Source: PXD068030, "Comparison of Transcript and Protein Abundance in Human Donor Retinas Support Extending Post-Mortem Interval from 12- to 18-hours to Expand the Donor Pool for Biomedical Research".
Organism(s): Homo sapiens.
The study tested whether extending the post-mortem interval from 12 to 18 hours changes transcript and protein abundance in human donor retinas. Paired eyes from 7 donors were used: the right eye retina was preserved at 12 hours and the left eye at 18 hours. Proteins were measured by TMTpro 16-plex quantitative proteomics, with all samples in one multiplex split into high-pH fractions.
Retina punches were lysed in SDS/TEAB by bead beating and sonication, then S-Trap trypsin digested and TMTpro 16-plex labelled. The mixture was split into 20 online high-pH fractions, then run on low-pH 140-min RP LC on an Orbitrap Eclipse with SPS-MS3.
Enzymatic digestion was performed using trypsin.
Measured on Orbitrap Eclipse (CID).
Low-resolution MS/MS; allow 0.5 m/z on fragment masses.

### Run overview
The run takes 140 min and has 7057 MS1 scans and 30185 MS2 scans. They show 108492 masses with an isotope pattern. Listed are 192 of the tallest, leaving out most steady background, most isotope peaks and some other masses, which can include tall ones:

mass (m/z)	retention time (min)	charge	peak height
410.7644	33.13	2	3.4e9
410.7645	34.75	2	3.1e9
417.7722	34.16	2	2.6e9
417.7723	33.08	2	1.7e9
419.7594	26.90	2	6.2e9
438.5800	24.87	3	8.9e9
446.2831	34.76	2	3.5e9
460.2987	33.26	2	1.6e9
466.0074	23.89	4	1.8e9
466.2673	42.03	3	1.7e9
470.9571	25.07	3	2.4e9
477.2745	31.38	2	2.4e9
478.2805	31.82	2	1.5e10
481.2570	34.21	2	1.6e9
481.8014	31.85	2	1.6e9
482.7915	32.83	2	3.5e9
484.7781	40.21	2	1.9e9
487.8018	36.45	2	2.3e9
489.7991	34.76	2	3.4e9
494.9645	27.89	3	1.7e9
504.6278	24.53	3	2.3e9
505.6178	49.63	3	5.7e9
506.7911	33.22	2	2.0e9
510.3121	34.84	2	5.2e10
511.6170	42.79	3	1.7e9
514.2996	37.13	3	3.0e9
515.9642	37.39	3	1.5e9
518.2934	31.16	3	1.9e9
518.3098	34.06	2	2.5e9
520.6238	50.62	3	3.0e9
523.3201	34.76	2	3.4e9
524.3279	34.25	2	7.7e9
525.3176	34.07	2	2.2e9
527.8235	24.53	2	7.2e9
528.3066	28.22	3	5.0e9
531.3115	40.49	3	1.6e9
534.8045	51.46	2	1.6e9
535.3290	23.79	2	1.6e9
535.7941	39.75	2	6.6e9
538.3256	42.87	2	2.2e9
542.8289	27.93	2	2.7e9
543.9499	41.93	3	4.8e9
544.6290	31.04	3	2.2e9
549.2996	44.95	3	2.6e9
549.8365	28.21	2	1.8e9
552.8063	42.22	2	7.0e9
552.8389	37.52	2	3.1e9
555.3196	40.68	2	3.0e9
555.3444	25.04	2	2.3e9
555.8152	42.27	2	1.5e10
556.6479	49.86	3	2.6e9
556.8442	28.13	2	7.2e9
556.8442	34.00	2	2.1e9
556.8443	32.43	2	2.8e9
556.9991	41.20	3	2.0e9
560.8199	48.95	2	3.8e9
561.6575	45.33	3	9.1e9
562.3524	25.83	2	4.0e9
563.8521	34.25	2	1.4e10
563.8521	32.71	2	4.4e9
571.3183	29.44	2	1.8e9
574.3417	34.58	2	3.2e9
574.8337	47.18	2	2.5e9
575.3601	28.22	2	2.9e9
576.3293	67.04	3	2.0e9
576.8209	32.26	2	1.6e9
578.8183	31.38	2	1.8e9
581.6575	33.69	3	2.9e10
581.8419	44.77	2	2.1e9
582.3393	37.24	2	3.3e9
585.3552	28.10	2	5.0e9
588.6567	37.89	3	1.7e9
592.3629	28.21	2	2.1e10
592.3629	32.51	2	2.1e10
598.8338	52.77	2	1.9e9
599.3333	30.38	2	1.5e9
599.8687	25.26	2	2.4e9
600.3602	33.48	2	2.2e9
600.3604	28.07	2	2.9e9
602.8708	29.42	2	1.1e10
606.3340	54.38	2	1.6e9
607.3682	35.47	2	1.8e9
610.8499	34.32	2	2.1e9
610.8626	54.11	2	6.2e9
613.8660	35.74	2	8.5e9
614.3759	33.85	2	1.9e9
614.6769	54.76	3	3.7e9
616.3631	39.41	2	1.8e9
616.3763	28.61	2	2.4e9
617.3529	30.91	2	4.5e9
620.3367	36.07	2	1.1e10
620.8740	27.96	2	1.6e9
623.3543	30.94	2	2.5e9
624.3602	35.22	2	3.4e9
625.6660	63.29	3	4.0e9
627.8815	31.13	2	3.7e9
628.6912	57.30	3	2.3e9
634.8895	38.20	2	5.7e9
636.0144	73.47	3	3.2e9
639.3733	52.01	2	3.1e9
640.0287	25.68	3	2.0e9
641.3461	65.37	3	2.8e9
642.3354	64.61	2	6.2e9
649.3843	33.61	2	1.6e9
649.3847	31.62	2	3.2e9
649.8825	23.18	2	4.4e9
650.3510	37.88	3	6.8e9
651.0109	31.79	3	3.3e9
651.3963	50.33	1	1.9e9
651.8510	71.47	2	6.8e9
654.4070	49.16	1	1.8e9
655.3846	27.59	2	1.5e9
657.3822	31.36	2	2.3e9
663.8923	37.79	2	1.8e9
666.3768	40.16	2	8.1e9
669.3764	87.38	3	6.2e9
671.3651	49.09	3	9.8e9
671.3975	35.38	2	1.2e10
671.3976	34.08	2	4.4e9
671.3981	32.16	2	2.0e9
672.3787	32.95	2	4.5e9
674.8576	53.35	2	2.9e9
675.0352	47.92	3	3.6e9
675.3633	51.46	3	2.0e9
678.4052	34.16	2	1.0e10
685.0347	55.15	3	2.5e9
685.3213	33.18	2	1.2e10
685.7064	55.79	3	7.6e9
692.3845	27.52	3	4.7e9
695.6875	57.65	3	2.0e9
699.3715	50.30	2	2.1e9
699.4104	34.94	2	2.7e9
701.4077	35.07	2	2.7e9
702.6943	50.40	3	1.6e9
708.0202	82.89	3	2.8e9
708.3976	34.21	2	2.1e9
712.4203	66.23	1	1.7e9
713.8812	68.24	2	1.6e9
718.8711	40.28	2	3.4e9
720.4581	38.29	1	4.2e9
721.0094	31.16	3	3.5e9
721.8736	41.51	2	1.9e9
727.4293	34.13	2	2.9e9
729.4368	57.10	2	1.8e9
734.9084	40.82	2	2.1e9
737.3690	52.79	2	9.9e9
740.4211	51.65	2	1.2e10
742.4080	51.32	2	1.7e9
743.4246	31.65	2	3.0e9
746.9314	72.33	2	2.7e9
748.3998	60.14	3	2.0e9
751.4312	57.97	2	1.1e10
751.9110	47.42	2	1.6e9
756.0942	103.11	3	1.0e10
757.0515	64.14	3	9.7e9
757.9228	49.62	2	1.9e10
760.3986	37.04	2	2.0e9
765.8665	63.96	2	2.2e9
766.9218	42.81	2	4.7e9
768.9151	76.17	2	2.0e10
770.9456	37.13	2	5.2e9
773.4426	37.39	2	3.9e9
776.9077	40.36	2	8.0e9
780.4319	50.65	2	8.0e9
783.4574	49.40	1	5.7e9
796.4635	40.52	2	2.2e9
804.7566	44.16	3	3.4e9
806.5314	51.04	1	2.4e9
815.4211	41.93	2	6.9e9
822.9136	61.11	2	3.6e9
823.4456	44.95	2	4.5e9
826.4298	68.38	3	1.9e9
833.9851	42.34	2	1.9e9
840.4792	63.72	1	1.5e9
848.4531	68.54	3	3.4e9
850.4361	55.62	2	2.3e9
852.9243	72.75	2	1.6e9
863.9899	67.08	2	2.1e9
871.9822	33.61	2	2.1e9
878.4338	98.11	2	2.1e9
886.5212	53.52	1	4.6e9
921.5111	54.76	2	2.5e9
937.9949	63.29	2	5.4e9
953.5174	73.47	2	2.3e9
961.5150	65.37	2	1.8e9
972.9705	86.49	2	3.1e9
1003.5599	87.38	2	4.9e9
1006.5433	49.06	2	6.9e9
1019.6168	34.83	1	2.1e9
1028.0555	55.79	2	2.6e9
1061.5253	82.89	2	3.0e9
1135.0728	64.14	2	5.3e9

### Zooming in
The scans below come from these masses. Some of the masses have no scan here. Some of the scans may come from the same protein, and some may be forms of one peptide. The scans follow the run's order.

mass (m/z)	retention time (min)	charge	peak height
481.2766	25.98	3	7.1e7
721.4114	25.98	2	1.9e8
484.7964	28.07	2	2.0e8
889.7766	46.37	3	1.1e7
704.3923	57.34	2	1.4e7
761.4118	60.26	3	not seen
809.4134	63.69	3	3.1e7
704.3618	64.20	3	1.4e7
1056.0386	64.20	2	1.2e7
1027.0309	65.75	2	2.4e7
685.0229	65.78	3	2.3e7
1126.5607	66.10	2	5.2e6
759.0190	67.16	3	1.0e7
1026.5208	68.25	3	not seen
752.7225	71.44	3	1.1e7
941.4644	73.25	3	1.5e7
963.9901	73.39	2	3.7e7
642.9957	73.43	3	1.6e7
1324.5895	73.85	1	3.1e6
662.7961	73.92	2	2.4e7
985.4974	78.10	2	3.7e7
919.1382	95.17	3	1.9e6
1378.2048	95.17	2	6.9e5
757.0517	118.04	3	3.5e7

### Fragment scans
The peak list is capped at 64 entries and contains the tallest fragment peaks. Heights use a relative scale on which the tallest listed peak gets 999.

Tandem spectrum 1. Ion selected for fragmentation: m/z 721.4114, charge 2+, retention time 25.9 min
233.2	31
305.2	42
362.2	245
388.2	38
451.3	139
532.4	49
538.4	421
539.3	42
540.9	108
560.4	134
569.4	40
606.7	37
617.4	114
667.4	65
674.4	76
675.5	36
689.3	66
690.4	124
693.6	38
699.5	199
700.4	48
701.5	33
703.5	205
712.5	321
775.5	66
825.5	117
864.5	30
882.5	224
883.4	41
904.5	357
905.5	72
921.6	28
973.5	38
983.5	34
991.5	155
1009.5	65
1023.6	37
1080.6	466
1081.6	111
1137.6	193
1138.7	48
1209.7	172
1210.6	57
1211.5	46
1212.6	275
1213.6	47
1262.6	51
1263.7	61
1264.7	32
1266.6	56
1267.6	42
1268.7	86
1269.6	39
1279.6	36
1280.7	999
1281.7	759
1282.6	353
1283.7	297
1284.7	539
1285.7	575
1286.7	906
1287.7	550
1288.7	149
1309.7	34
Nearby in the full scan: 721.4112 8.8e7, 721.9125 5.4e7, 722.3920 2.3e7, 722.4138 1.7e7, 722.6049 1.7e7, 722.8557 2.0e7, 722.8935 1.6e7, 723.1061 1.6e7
Candidate: [+304.2071]-GPTGTGESK[+304.2071]
Conf.: secure
Competing matches: none close
Peak annotations: 362.2 b1, 451.3 y1, 532.4 a3, 538.4 y2, 539.3 y2+i, 540.9 y8^2, 560.4 b3, 617.4 b4, 667.4 y3, 690.4 a5, 712.5 prec-18^2, 775.5 b6, 825.5 y5, 864.5 y6-18, 882.5 y6, 883.4 y6+i, 904.5 b7, 905.5 b7+i, 973.5 b8-18, 983.5 y7, 991.5 b8, 1080.6 y8, 1081.6 y8+i

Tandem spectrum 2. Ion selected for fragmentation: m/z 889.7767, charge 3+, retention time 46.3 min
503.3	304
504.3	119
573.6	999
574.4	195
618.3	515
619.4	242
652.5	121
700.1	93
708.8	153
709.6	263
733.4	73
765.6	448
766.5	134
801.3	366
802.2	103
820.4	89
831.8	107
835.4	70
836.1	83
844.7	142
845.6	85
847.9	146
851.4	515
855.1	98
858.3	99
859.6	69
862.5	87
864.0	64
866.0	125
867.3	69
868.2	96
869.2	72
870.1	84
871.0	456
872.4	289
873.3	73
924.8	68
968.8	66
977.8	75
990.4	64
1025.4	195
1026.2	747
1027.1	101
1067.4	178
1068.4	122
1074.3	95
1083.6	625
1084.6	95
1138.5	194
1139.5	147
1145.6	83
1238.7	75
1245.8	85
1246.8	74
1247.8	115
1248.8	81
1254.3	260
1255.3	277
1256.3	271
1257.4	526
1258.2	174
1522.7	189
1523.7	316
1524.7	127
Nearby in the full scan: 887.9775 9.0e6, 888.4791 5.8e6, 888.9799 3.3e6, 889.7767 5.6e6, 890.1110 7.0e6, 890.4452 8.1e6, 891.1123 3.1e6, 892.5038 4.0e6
Candidate: [+304.2071]-MVRPNQDGTLIASC[+57.0215]SN[+0.9840]DQTVR
Conf.: probable
Competing matches: none close
Peak annotations: 503.3 y4, 504.3 y4+i, 573.6 b7^2, 618.3 y5, 619.4 y5+i, 652.5 b9^2, 700.1 b10-18^2, 708.8 b10^2, 765.6 b11^2, 801.3 b12^2, 820.4 y7, 835.4 b13-18^2, 844.7 b13^2, 924.8 b14^2, 1025.4 b16^2, 1067.4 y9, 1068.4 y9+i, 1138.5 y10, 1139.5 y10+i, 1145.6 b7, 1522.7 y14

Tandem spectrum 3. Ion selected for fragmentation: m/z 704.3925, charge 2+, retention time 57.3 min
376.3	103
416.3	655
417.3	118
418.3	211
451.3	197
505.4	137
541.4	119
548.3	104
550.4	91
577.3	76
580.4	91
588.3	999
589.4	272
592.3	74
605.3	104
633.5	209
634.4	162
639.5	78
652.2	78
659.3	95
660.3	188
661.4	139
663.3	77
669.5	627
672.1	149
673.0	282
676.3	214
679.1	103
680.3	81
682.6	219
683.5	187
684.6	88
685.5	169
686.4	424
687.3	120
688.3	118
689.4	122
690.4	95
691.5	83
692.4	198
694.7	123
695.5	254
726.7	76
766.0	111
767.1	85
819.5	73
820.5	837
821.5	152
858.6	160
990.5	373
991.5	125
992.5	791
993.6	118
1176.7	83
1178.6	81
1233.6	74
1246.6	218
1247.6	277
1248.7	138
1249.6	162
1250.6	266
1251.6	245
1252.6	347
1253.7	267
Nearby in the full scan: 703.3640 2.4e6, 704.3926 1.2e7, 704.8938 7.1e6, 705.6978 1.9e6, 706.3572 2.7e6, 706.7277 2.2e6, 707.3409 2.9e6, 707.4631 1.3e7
Candidate: [+304.2071]-LSSLDGDLAGR
Conf.: secure
Competing matches: none close
Peak annotations: 416.3 y4, 417.3 y4+i, 418.3 b1, 505.4 b2, 588.3 y6, 589.4 y6+i, 592.3 b3, 695.5 prec-18^2, 820.5 b5, 821.5 b5+i, 990.5 y10, 991.5 y10+i, 992.5 b7, 993.6 b7+i, 1176.7 b9, 1233.6 b10

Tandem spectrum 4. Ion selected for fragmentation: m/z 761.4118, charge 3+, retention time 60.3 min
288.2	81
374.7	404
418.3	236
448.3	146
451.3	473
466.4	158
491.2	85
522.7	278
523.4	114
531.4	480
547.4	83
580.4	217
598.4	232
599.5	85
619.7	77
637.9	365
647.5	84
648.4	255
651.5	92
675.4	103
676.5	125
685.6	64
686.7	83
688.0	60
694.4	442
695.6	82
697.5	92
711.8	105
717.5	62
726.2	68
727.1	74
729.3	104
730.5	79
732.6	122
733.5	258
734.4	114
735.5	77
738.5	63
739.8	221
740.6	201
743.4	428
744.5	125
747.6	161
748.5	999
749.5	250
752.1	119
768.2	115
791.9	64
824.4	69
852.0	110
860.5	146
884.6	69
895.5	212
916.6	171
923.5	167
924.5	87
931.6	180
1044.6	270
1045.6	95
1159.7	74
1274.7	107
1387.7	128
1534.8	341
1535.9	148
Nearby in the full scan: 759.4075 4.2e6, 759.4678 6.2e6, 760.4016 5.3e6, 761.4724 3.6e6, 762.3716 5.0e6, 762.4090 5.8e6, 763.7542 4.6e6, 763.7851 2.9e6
Candidate: [+304.2071]-LEQGQAIDDLM[+15.9949]PAQ[+0.9840]K[+304.2071]
Conf.: secure
Competing matches: none close
Peak annotations: 374.7 y4^2, 418.3 b1, 448.3 y5^2, 451.3 y1, 466.4 b6^2, 522.7 b7^2, 547.4 b2, 580.4 y2 or b8^2, 619.7 y8^2, 637.9 b9^2, 647.5 a3, 651.5 y3, 675.4 b3, 676.5 y9^2, 685.6 b10-18^2, 694.4 b10^2, 711.8 y10^2, 732.6 b4, 748.5 y4, 749.5 y4+i, 768.2 b11^2, 852.0 b13^2, 860.5 b5, 895.5 y5, 916.6 b14^2, 931.6 b6, 1044.6 b7, 1045.6 b7+i, 1159.7 b8, 1274.7 b9, 1387.7 b10, 1534.8 b11, 1535.9 b11+i

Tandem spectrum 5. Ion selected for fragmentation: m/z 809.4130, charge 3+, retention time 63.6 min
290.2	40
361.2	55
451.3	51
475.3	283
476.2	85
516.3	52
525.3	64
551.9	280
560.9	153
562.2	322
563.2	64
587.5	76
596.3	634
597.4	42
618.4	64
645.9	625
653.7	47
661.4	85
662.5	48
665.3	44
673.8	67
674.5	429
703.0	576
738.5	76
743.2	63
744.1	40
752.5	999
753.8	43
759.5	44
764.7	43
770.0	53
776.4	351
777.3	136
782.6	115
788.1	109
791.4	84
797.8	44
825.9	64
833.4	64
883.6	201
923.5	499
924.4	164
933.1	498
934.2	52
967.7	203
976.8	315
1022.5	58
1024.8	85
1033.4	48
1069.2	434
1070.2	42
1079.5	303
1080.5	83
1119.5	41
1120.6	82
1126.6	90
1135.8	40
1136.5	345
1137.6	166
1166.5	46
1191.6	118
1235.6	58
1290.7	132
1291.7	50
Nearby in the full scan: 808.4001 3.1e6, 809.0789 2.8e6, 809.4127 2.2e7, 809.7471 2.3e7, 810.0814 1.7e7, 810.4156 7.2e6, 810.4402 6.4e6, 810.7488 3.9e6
Candidate: [+304.2071]-R[+0.9840]GTGGVDTAAVGGVFDVSNADR
Conf.: uncertain
Competing matches: none close
Peak annotations: 290.2 y2, 361.2 y3, 475.3 y4, 476.2 y4+i, 525.3 b8^2, 551.9 b9-18^2, 560.9 b9^2, 562.2 y5, 563.2 y5+i, 596.3 b10^2, 618.4 y12^2, 645.9 b11^2, 661.4 y6, 662.5 y6+i, 674.5 b12^2, 703.0 b13^2, 752.5 b14^2, 776.4 y7, 777.3 y7+i, 833.4 b6, 883.6 b16^2, 923.5 y8, 924.4 y8+i, 933.1 b17^2, 967.7 b18-18^2, 976.8 b18^2, 1022.5 y9, 1024.8 b19-18^2, 1069.2 b20^2, 1079.5 y10, 1080.5 y10+i, 1119.5 y11-17, 1120.6 b9, 1126.6 b21^2, 1136.5 y11, 1137.6 y11+i, 1191.6 b10, 1235.6 y12, 1290.7 b11, 1291.7 b11+i

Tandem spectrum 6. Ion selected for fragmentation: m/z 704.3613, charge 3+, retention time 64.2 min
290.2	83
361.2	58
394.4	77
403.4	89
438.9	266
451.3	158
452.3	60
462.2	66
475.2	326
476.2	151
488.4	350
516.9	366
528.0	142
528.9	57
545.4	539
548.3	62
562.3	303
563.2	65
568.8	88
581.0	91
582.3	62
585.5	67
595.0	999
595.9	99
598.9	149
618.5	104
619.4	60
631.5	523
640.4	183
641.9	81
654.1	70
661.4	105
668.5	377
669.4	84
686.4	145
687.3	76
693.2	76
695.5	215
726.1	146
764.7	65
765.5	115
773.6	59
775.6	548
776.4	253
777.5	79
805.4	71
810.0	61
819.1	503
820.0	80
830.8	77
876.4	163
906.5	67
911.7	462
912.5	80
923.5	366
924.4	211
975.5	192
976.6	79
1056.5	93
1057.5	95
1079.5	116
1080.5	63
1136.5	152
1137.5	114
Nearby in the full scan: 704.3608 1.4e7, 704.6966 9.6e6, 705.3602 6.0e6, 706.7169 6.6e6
Candidate: [+304.2071]-GGVDTAAVGGVFDVSNADR
Conf.: secure
Competing matches: none close
Peak annotations: 290.2 y2, 361.2 y3, 403.4 b6^2, 438.9 b7^2, 462.2 y8^2, 475.2 y4, 488.4 b8^2, 516.9 b9^2, 545.4 b10^2, 562.3 y5, 563.2 y5+i, 568.8 y11^2, 595.0 b11^2, 618.5 y12^2, 654.1 y13^2, 661.4 y6, 668.5 b12^2, 726.1 b13^2, 775.6 b14^2, 805.4 b6, 810.0 b15-18^2, 819.1 b15^2, 876.4 b7, 906.5 y8-17, 911.7 b17^2, 923.5 y8, 924.4 y8+i, 975.5 b8, 976.6 b8+i, 1079.5 y10, 1080.5 y10+i, 1136.5 y11, 1137.5 y11+i

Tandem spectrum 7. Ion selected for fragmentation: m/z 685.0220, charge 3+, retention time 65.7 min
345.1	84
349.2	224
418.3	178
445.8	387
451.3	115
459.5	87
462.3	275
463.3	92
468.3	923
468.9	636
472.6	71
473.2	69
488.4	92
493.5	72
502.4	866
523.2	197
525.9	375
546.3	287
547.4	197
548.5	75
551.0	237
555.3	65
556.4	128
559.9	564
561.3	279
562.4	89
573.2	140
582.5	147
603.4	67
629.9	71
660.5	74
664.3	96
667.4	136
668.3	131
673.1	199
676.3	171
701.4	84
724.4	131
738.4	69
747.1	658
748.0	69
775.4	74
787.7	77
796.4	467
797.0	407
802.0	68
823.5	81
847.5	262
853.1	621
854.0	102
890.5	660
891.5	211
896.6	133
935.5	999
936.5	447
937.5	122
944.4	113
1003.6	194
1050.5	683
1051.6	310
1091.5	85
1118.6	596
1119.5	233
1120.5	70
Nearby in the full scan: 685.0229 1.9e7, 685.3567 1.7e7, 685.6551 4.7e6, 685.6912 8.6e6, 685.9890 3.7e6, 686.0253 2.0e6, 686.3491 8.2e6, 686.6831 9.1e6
Candidate: [+304.2071]-LQGGDDLDPNYVLSSR
Conf.: secure
Competing matches: none close
Peak annotations: 349.2 y3, 418.3 b1, 462.3 y4, 463.3 y4+i, 468.3 y8^2, 525.9 y9^2, 546.3 b2, 551.0 b8-18^2, 559.9 b8^2, 561.3 y5, 562.4 y5+i, 582.5 y10^2, 603.4 b3, 660.5 b4, 724.4 y6, 747.1 b11^2, 775.4 b5, 796.4 b12^2, 853.1 b13^2, 890.5 b6, 891.5 b6+i, 896.6 b14^2, 935.5 y8, 936.5 y8+i, 1003.6 b7, 1050.5 y9, 1051.6 y9+i, 1118.6 b8, 1119.5 b8+i

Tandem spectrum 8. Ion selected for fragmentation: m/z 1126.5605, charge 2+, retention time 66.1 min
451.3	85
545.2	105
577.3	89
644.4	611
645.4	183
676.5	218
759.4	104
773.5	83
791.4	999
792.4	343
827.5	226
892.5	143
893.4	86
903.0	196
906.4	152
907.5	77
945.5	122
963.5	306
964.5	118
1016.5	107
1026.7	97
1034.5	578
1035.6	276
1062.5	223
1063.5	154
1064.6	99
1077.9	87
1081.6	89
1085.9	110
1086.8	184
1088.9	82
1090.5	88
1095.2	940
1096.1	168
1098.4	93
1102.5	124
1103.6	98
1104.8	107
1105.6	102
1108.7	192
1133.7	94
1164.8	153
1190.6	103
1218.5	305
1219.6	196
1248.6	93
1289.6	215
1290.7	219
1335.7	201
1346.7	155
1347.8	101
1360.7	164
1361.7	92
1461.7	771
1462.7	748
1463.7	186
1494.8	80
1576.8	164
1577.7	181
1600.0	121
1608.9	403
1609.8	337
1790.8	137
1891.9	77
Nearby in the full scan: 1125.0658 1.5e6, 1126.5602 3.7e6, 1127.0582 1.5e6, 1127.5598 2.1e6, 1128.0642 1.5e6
Candidate: [+304.2071]-GTGGVDTAAVGGVFDVSN[-17.0265]ADR
Conf.: favoured
Competing matches: none close
Peak annotations: 545.2 y5, 577.3 b4, 644.4 y6, 676.5 b5, 759.4 y7, 773.5 b6-18, 791.4 b6, 792.4 b6+i, 892.5 b7, 893.4 b7+i, 906.4 y8, 907.5 y8+i, 945.5 b8-18, 963.5 b8, 964.5 b8+i, 1016.5 b9-18, 1034.5 b9, 1035.6 b9+i, 1062.5 y10, 1063.5 y10+i, 1102.5 y11-17, 1103.6 y11-17+i, 1133.7 b10, 1190.6 b11, 1218.5 y12, 1219.6 y12+i, 1289.6 y13, 1290.7 y13+i, 1346.7 b13, 1347.8 b13+i, 1360.7 y14, 1361.7 y14+i, 1461.7 y15, 1462.7 y15+i, 1576.8 y16, 1577.7 y16+i, 1608.9 b15, 1609.8 b15+i, 1891.9 b18

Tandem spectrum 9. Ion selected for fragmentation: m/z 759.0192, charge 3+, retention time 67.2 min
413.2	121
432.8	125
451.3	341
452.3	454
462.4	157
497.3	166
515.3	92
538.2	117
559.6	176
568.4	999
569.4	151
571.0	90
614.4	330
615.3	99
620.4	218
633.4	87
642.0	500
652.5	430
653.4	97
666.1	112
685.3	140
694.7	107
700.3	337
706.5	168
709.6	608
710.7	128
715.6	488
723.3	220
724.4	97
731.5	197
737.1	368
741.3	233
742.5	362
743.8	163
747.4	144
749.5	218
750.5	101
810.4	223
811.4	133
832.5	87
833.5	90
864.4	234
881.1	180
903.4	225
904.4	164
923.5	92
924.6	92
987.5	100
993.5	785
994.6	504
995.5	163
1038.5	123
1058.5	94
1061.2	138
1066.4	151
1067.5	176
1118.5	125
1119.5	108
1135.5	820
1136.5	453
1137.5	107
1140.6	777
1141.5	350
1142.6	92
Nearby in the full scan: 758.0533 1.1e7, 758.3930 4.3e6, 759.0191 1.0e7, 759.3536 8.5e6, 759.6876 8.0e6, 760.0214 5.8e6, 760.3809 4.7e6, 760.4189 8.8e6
Candidate: [+304.2071]-FPAEDEFPDLSAHNNHM
Conf.: secure
Competing matches: none close
Peak annotations: 452.3 b1, 462.4 y8^2, 515.3 y4, 568.4 y10^2, 620.4 b3, 642.0 y11^2, 706.5 y12^2, 709.6 b16^3, 723.3 y6, 724.4 y6+i, 749.5 b4, 750.5 b4+i, 810.4 y7, 811.4 y7+i, 864.4 b5, 881.1 b13^2, 923.5 y8, 993.5 b6, 994.6 b6+i, 1038.5 y9, 1118.5 y10-17, 1119.5 y10-17+i, 1135.5 y10, 1136.5 y10+i, 1140.6 b7, 1141.5 b7+i

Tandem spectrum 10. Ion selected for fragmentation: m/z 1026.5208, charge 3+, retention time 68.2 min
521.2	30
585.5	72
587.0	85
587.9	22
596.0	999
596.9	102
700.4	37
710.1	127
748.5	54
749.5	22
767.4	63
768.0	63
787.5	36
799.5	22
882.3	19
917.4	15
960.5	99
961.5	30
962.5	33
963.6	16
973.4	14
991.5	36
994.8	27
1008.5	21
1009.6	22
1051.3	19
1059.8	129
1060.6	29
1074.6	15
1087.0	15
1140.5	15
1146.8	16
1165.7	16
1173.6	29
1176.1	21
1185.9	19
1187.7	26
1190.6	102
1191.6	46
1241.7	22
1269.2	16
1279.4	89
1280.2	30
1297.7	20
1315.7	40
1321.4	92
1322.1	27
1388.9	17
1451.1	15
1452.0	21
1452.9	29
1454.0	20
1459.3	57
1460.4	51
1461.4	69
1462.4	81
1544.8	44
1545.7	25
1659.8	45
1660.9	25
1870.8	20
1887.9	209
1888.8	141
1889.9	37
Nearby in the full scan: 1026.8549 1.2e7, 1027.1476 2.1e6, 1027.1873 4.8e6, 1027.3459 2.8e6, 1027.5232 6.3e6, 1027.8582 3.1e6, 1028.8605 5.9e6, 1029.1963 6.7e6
Candidate: [+304.2071]-TDLNPDNLQGGDDLDPNYVLSSRVR
Conf.: probable
Competing matches: none close
Peak annotations: 521.2 b2, 587.0 y10-18^2, 596.0 y10^2, 700.4 y6-17, 710.1 y12^2, 748.5 b4, 749.5 b4+i, 767.4 y13^2, 799.5 y7-17, 960.5 b6, 962.5 y8-17, 963.6 y8-17+i, 1059.8 y19^2, 1074.6 b7, 1173.6 y10-17, 1187.7 b8, 1190.6 y10, 1191.6 y10+i, 1279.4 y23^2, 1297.7 b9-18, 1315.7 b9, 1544.8 b12, 1545.7 b12+i, 1659.8 b13, 1660.9 b13+i, 1887.9 b15, 1888.8 b15+i

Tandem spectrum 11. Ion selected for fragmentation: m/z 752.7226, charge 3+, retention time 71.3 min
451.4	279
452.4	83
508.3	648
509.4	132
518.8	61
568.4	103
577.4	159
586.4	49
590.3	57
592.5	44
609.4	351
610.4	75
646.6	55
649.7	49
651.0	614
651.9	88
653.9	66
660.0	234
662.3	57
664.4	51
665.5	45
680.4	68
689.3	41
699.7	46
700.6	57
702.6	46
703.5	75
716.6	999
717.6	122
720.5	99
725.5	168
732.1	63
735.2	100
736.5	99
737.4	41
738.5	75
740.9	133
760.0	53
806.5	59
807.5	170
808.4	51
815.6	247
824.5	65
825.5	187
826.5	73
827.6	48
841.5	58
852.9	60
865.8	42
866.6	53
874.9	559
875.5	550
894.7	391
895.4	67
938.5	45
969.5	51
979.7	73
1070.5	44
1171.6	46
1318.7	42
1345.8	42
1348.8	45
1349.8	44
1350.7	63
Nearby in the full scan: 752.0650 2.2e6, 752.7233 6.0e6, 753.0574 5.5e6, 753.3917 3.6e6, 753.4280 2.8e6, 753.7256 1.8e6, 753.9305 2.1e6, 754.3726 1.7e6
Candidate: [+304.2071]-AEDDAYTTFISETGK[+304.2071]
Conf.: secure
Competing matches: none close
Peak annotations: 451.4 y1, 452.4 y1+i, 508.3 y2, 509.4 y2+i, 577.4 b8-18^2, 586.4 b8^2, 609.4 y3, 610.4 y3+i, 651.0 b9-18^2, 660.0 b9^2, 716.6 b10^2, 720.5 y4-18, 738.5 y4, 760.0 b11^2, 806.5 b5, 807.5 y5-18, 808.4 y5-18+i, 815.6 b12-18^2, 824.5 b12^2, 825.5 y5, 826.5 y5+i, 874.9 b13^2, 894.7 b14-18^2, 938.5 y6, 969.5 b6, 1070.5 b7, 1171.6 b8, 1318.7 b9

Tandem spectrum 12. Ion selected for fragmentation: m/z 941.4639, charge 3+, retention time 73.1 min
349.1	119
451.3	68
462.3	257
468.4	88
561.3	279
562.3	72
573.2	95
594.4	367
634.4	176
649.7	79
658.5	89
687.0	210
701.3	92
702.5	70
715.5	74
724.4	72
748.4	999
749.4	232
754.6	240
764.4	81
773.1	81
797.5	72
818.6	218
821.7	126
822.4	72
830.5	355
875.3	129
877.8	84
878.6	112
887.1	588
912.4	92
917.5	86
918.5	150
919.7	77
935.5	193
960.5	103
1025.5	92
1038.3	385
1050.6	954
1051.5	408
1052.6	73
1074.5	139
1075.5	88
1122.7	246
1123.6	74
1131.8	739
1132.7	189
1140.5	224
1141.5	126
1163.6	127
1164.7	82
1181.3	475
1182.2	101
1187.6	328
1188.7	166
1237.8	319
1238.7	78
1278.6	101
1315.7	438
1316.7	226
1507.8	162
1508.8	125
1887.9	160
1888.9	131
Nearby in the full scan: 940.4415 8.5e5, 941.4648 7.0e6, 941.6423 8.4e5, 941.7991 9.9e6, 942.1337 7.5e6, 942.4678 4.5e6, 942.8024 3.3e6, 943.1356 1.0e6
Relative to scan 10, the neutral mass is about 255.17 Da lighter. The peaks in common include scan 10's b4, b6, b7, b8, b9 and b15. Moved by the same mass, divided by the ion's charge: scan 10's y10 to 935.5 (y8 here), y10^2 to 468.4 (y8^2 here).
Candidate: [+304.2071]-TDLNPDNLQGGDDLDPNYVLSSR
Conf.: secure
Competing matches: none close
Peak annotations: 349.1 y3, 462.3 y4, 468.4 y8^2, 561.3 y5, 562.3 y5+i, 594.4 b8^2, 634.4 b3, 658.5 b9^2, 687.0 b10^2, 715.5 b11^2, 724.4 y6, 748.4 b4, 749.4 b4+i, 754.6 y14^2, 773.1 b12^2, 818.6 y15^2, 821.7 b13-18^2, 830.5 b13^2, 875.3 y16^2, 887.1 b14^2, 917.5 y8-18, 918.5 y8-17, 935.5 y8, 960.5 b6, 1038.3 y19^2, 1050.6 y9, 1051.5 y9+i, 1074.5 b7, 1075.5 b7+i, 1122.7 b18-18^2, 1131.8 b18^2, 1163.6 y10, 1164.7 y10+i, 1181.3 b19^2, 1187.6 b8, 1188.7 b8+i, 1237.8 b20^2, 1278.6 y11, 1315.7 b9, 1316.7 b9+i, 1507.8 y14, 1508.8 y14+i, 1887.9 b15, 1888.9 b15+i

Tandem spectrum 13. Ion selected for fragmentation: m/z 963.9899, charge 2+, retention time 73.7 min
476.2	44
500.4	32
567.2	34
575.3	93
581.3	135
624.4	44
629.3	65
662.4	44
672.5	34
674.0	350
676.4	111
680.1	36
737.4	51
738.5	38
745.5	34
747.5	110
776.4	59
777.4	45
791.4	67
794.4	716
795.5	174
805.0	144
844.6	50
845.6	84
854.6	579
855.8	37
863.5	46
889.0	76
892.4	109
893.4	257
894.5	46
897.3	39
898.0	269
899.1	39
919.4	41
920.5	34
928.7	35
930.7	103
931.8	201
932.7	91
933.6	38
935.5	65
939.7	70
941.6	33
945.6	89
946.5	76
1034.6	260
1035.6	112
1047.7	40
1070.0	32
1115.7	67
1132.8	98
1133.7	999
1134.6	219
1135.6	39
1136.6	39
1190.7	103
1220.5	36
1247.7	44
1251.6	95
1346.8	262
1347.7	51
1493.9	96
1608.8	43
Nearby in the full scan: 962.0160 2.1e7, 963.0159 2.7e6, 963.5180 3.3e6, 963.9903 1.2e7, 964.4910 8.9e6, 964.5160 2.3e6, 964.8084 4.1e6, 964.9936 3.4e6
Candidate: [+304.2071]-GTGGVDTAAVGGVFDVSN
Conf.: secure
Competing matches: none close
Peak annotations: 581.3 y5, 662.4 y6-18, 676.4 b5, 737.4 y7, 776.4 y8-18, 791.4 b6, 794.4 y8, 795.5 y8+i, 892.4 b7, 893.4 y9, 894.5 y9+i, 935.5 a8, 945.6 b8-18, 1034.6 b9, 1115.7 b10-18, 1133.7 b10, 1134.6 b10+i, 1190.7 b11, 1247.7 b12, 1251.6 y13, 1346.8 b13, 1347.7 b13+i, 1493.9 b14, 1608.8 b15

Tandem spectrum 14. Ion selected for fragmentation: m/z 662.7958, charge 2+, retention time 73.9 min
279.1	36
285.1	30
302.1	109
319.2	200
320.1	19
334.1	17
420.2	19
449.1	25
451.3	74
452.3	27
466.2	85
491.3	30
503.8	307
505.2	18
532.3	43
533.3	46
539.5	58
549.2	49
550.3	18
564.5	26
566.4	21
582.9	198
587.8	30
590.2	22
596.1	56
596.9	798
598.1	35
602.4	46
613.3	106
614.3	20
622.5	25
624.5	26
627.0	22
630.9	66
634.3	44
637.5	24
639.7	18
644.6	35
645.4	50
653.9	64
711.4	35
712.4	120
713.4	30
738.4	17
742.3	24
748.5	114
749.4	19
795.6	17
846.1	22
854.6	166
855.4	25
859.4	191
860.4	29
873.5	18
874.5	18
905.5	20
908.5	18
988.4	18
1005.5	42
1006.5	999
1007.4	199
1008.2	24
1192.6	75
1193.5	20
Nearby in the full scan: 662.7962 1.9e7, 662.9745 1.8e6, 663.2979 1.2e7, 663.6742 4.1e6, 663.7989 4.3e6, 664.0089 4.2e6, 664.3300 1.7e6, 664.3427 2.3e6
Candidate: [+304.2071]-DYEFM[+15.9949]WN
Conf.: secure
Competing matches: none close
Peak annotations: 302.1 y2-17, 319.2 y2, 420.2 b1, 449.1 y3-17, 466.2 y3, 613.3 y4, 614.3 y4+i, 653.9 prec-18^2, 712.4 b3, 713.4 b3+i, 742.3 y5, 859.4 b4, 860.4 b4+i, 905.5 y6, 988.4 b5-18, 1006.5 b5, 1007.4 b5+i, 1192.6 b6, 1193.5 b6+i

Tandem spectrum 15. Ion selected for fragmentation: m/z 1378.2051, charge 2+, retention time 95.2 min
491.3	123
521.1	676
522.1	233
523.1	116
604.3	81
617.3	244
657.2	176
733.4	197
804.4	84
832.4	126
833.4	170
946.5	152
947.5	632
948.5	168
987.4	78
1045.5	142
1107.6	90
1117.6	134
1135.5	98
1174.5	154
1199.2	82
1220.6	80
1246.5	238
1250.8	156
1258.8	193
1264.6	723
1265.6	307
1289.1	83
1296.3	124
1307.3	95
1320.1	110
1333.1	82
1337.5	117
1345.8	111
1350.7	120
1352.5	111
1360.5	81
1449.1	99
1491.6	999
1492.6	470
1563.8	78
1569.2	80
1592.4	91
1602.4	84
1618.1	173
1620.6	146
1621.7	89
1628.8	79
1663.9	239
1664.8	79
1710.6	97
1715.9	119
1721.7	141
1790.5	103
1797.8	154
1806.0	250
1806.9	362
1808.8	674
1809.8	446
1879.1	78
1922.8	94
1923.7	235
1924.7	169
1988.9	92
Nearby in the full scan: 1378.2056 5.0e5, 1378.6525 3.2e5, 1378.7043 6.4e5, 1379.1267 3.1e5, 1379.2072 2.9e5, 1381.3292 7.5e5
Candidate: [+304.2071]-WLEVDSTEPGYEVLTDSEIIR
Conf.: secure
Competing matches: none close
Peak annotations: 491.3 b1, 604.3 b2, 617.3 y5, 733.4 b3, 804.4 a4, 832.4 b4, 833.4 y7, 946.5 y8, 947.5 b5, 948.5 b5+i, 1045.5 y9, 1107.6 a7, 1117.6 b7-18, 1135.5 b7, 1174.5 y10, 1246.5 b8-18, 1264.6 b8, 1265.6 b8+i, 1337.5 y11, 1491.6 y13, 1492.6 y13+i, 1563.8 b11-18, 1620.6 y14, 1621.7 y14+i, 1710.6 b12, 1721.7 y15, 1808.8 y16, 1922.8 b14, 1923.7 y17, 1924.7 y17+i

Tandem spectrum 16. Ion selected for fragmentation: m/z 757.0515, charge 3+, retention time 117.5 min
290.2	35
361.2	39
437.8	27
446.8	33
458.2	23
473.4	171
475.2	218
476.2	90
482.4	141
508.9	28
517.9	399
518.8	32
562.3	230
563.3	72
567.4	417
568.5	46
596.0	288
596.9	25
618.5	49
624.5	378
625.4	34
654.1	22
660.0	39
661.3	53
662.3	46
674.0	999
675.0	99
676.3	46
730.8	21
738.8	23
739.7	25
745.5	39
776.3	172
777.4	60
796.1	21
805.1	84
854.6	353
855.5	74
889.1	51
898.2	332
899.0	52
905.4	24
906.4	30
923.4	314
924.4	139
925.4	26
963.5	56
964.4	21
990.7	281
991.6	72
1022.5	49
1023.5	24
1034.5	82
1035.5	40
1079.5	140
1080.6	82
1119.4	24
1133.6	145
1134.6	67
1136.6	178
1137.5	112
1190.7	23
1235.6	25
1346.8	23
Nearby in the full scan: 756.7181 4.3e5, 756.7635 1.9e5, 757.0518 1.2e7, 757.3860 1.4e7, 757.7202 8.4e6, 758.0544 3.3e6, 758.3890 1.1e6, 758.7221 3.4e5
Compared with scan 6, the neutral mass is about 158.07 Da heavier. Shared peaks include that scan's y3, y4, y5, y6, y8, y10, y11 and y12^2. Moved by the same mass, divided by the ion's charge: scan 6's b6 to 963.5 (b8 here), b6^2 to 482.4 (b8^2 here), b7 to 1034.5 (b9 here), b7^2 to 517.9 (b9^2 here), b8 to 1133.6 (b10 here).
Candidate: [+304.2071]-GTGGVDTAAVGGVFDVSNADR
Conf.: secure
Competing matches: none close
Peak annotations: 290.2 y2, 361.2 y3, 458.2 y4-17, 475.2 y4, 476.2 y4+i, 482.4 b8^2, 517.9 b9^2, 562.3 y5, 563.3 y5+i, 567.4 b10^2, 596.0 b11^2, 618.5 y12^2, 624.5 b12^2, 661.3 y6, 674.0 b13^2, 676.3 b5, 776.3 y7, 777.4 y7+i, 805.1 b15^2, 854.6 b16^2, 889.1 b17-18^2, 898.2 b17^2, 905.4 y8-18, 906.4 y8-17, 923.4 y8, 924.4 y8+i, 963.5 b8, 964.4 b8+i, 990.7 b19^2, 1022.5 y9, 1023.5 y9+i, 1034.5 b9, 1035.5 b9+i, 1079.5 y10, 1080.6 y10+i, 1133.6 b10, 1134.6 b10+i, 1136.6 y11, 1137.5 y11+i, 1190.7 b11, 1235.6 y12, 1346.8 b13

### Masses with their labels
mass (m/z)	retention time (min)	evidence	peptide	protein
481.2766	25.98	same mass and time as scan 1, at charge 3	[+304.2071]-GPTGTGESK[+304.2071]	TTR
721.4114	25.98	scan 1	[+304.2071]-GPTGTGESK[+304.2071]	TTR
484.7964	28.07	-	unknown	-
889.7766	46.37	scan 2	[+304.2071]-MVRPNQDGTLIASC[+57.0215]SN[+0.9840]DQTVR	PAFAH1B1
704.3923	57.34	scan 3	[+304.2071]-LSSLDGDLAGR	CKB
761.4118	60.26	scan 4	[+304.2071]-LEQGQAIDDLM[+15.9949]PAQ[+0.9840]K[+304.2071]	CKB
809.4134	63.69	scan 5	[+304.2071]-R[+0.9840]GTGGVDTAAVGGVFDVSNADR (uncertain)	CKB, if the peptide is right
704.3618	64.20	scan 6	[+304.2071]-GGVDTAAVGGVFDVSNADR	CKB
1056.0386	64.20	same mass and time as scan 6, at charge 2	[+304.2071]-GGVDTAAVGGVFDVSNADR	CKB
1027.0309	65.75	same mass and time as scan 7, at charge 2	[+304.2071]-LQGGDDLDPNYVLSSR	CKB
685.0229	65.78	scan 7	[+304.2071]-LQGGDDLDPNYVLSSR	CKB
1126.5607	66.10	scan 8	[+304.2071]-GTGGVDTAAVGGVFDVSN[-17.0265]ADR (uncertain)	CKB, if the peptide is right
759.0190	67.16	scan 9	[+304.2071]-FPAEDEFPDLSAHNNHM	CKB
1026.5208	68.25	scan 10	[+304.2071]-TDLNPDNLQGGDDLDPNYVLSSRVR	CKB
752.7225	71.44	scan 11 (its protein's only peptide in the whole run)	[+304.2071]-AEDDAYTTFISETGK[+304.2071]	NACC1 (rests on one peptide)
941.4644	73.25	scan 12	[+304.2071]-TDLNPDNLQGGDDLDPNYVLSSR	CKB
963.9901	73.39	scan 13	[+304.2071]-GTGGVDTAAVGGVFDVSN	CKB
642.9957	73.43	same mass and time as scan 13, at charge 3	[+304.2071]-GTGGVDTAAVGGVFDVSN	CKB
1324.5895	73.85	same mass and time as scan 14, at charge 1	[+304.2071]-DYEFM[+15.9949]WN	CKB
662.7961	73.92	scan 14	[+304.2071]-DYEFM[+15.9949]WN	CKB
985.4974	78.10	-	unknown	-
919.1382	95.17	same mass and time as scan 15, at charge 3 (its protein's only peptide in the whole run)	[+304.2071]-WLEVDSTEPGYEVLTDSEIIR	JRKL (rests on one peptide)
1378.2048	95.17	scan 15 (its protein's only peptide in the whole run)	[+304.2071]-WLEVDSTEPGYEVLTDSEIIR	JRKL (rests on one peptide)
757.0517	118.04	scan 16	[+304.2071]-GTGGVDTAAVGGVFDVSNADR	CKB

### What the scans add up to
- Scans 3, 4, 6, 7, 9, 10, 12, 13, 14 and 16: 10 peptides of Creatine kinase B-type (CKB, P12277). These scans cover residues 14-30, 108-132, 162-172, 268-274, 321-341 and 367-381 of its 381 residues. Scans 5 and 8 may belong here too.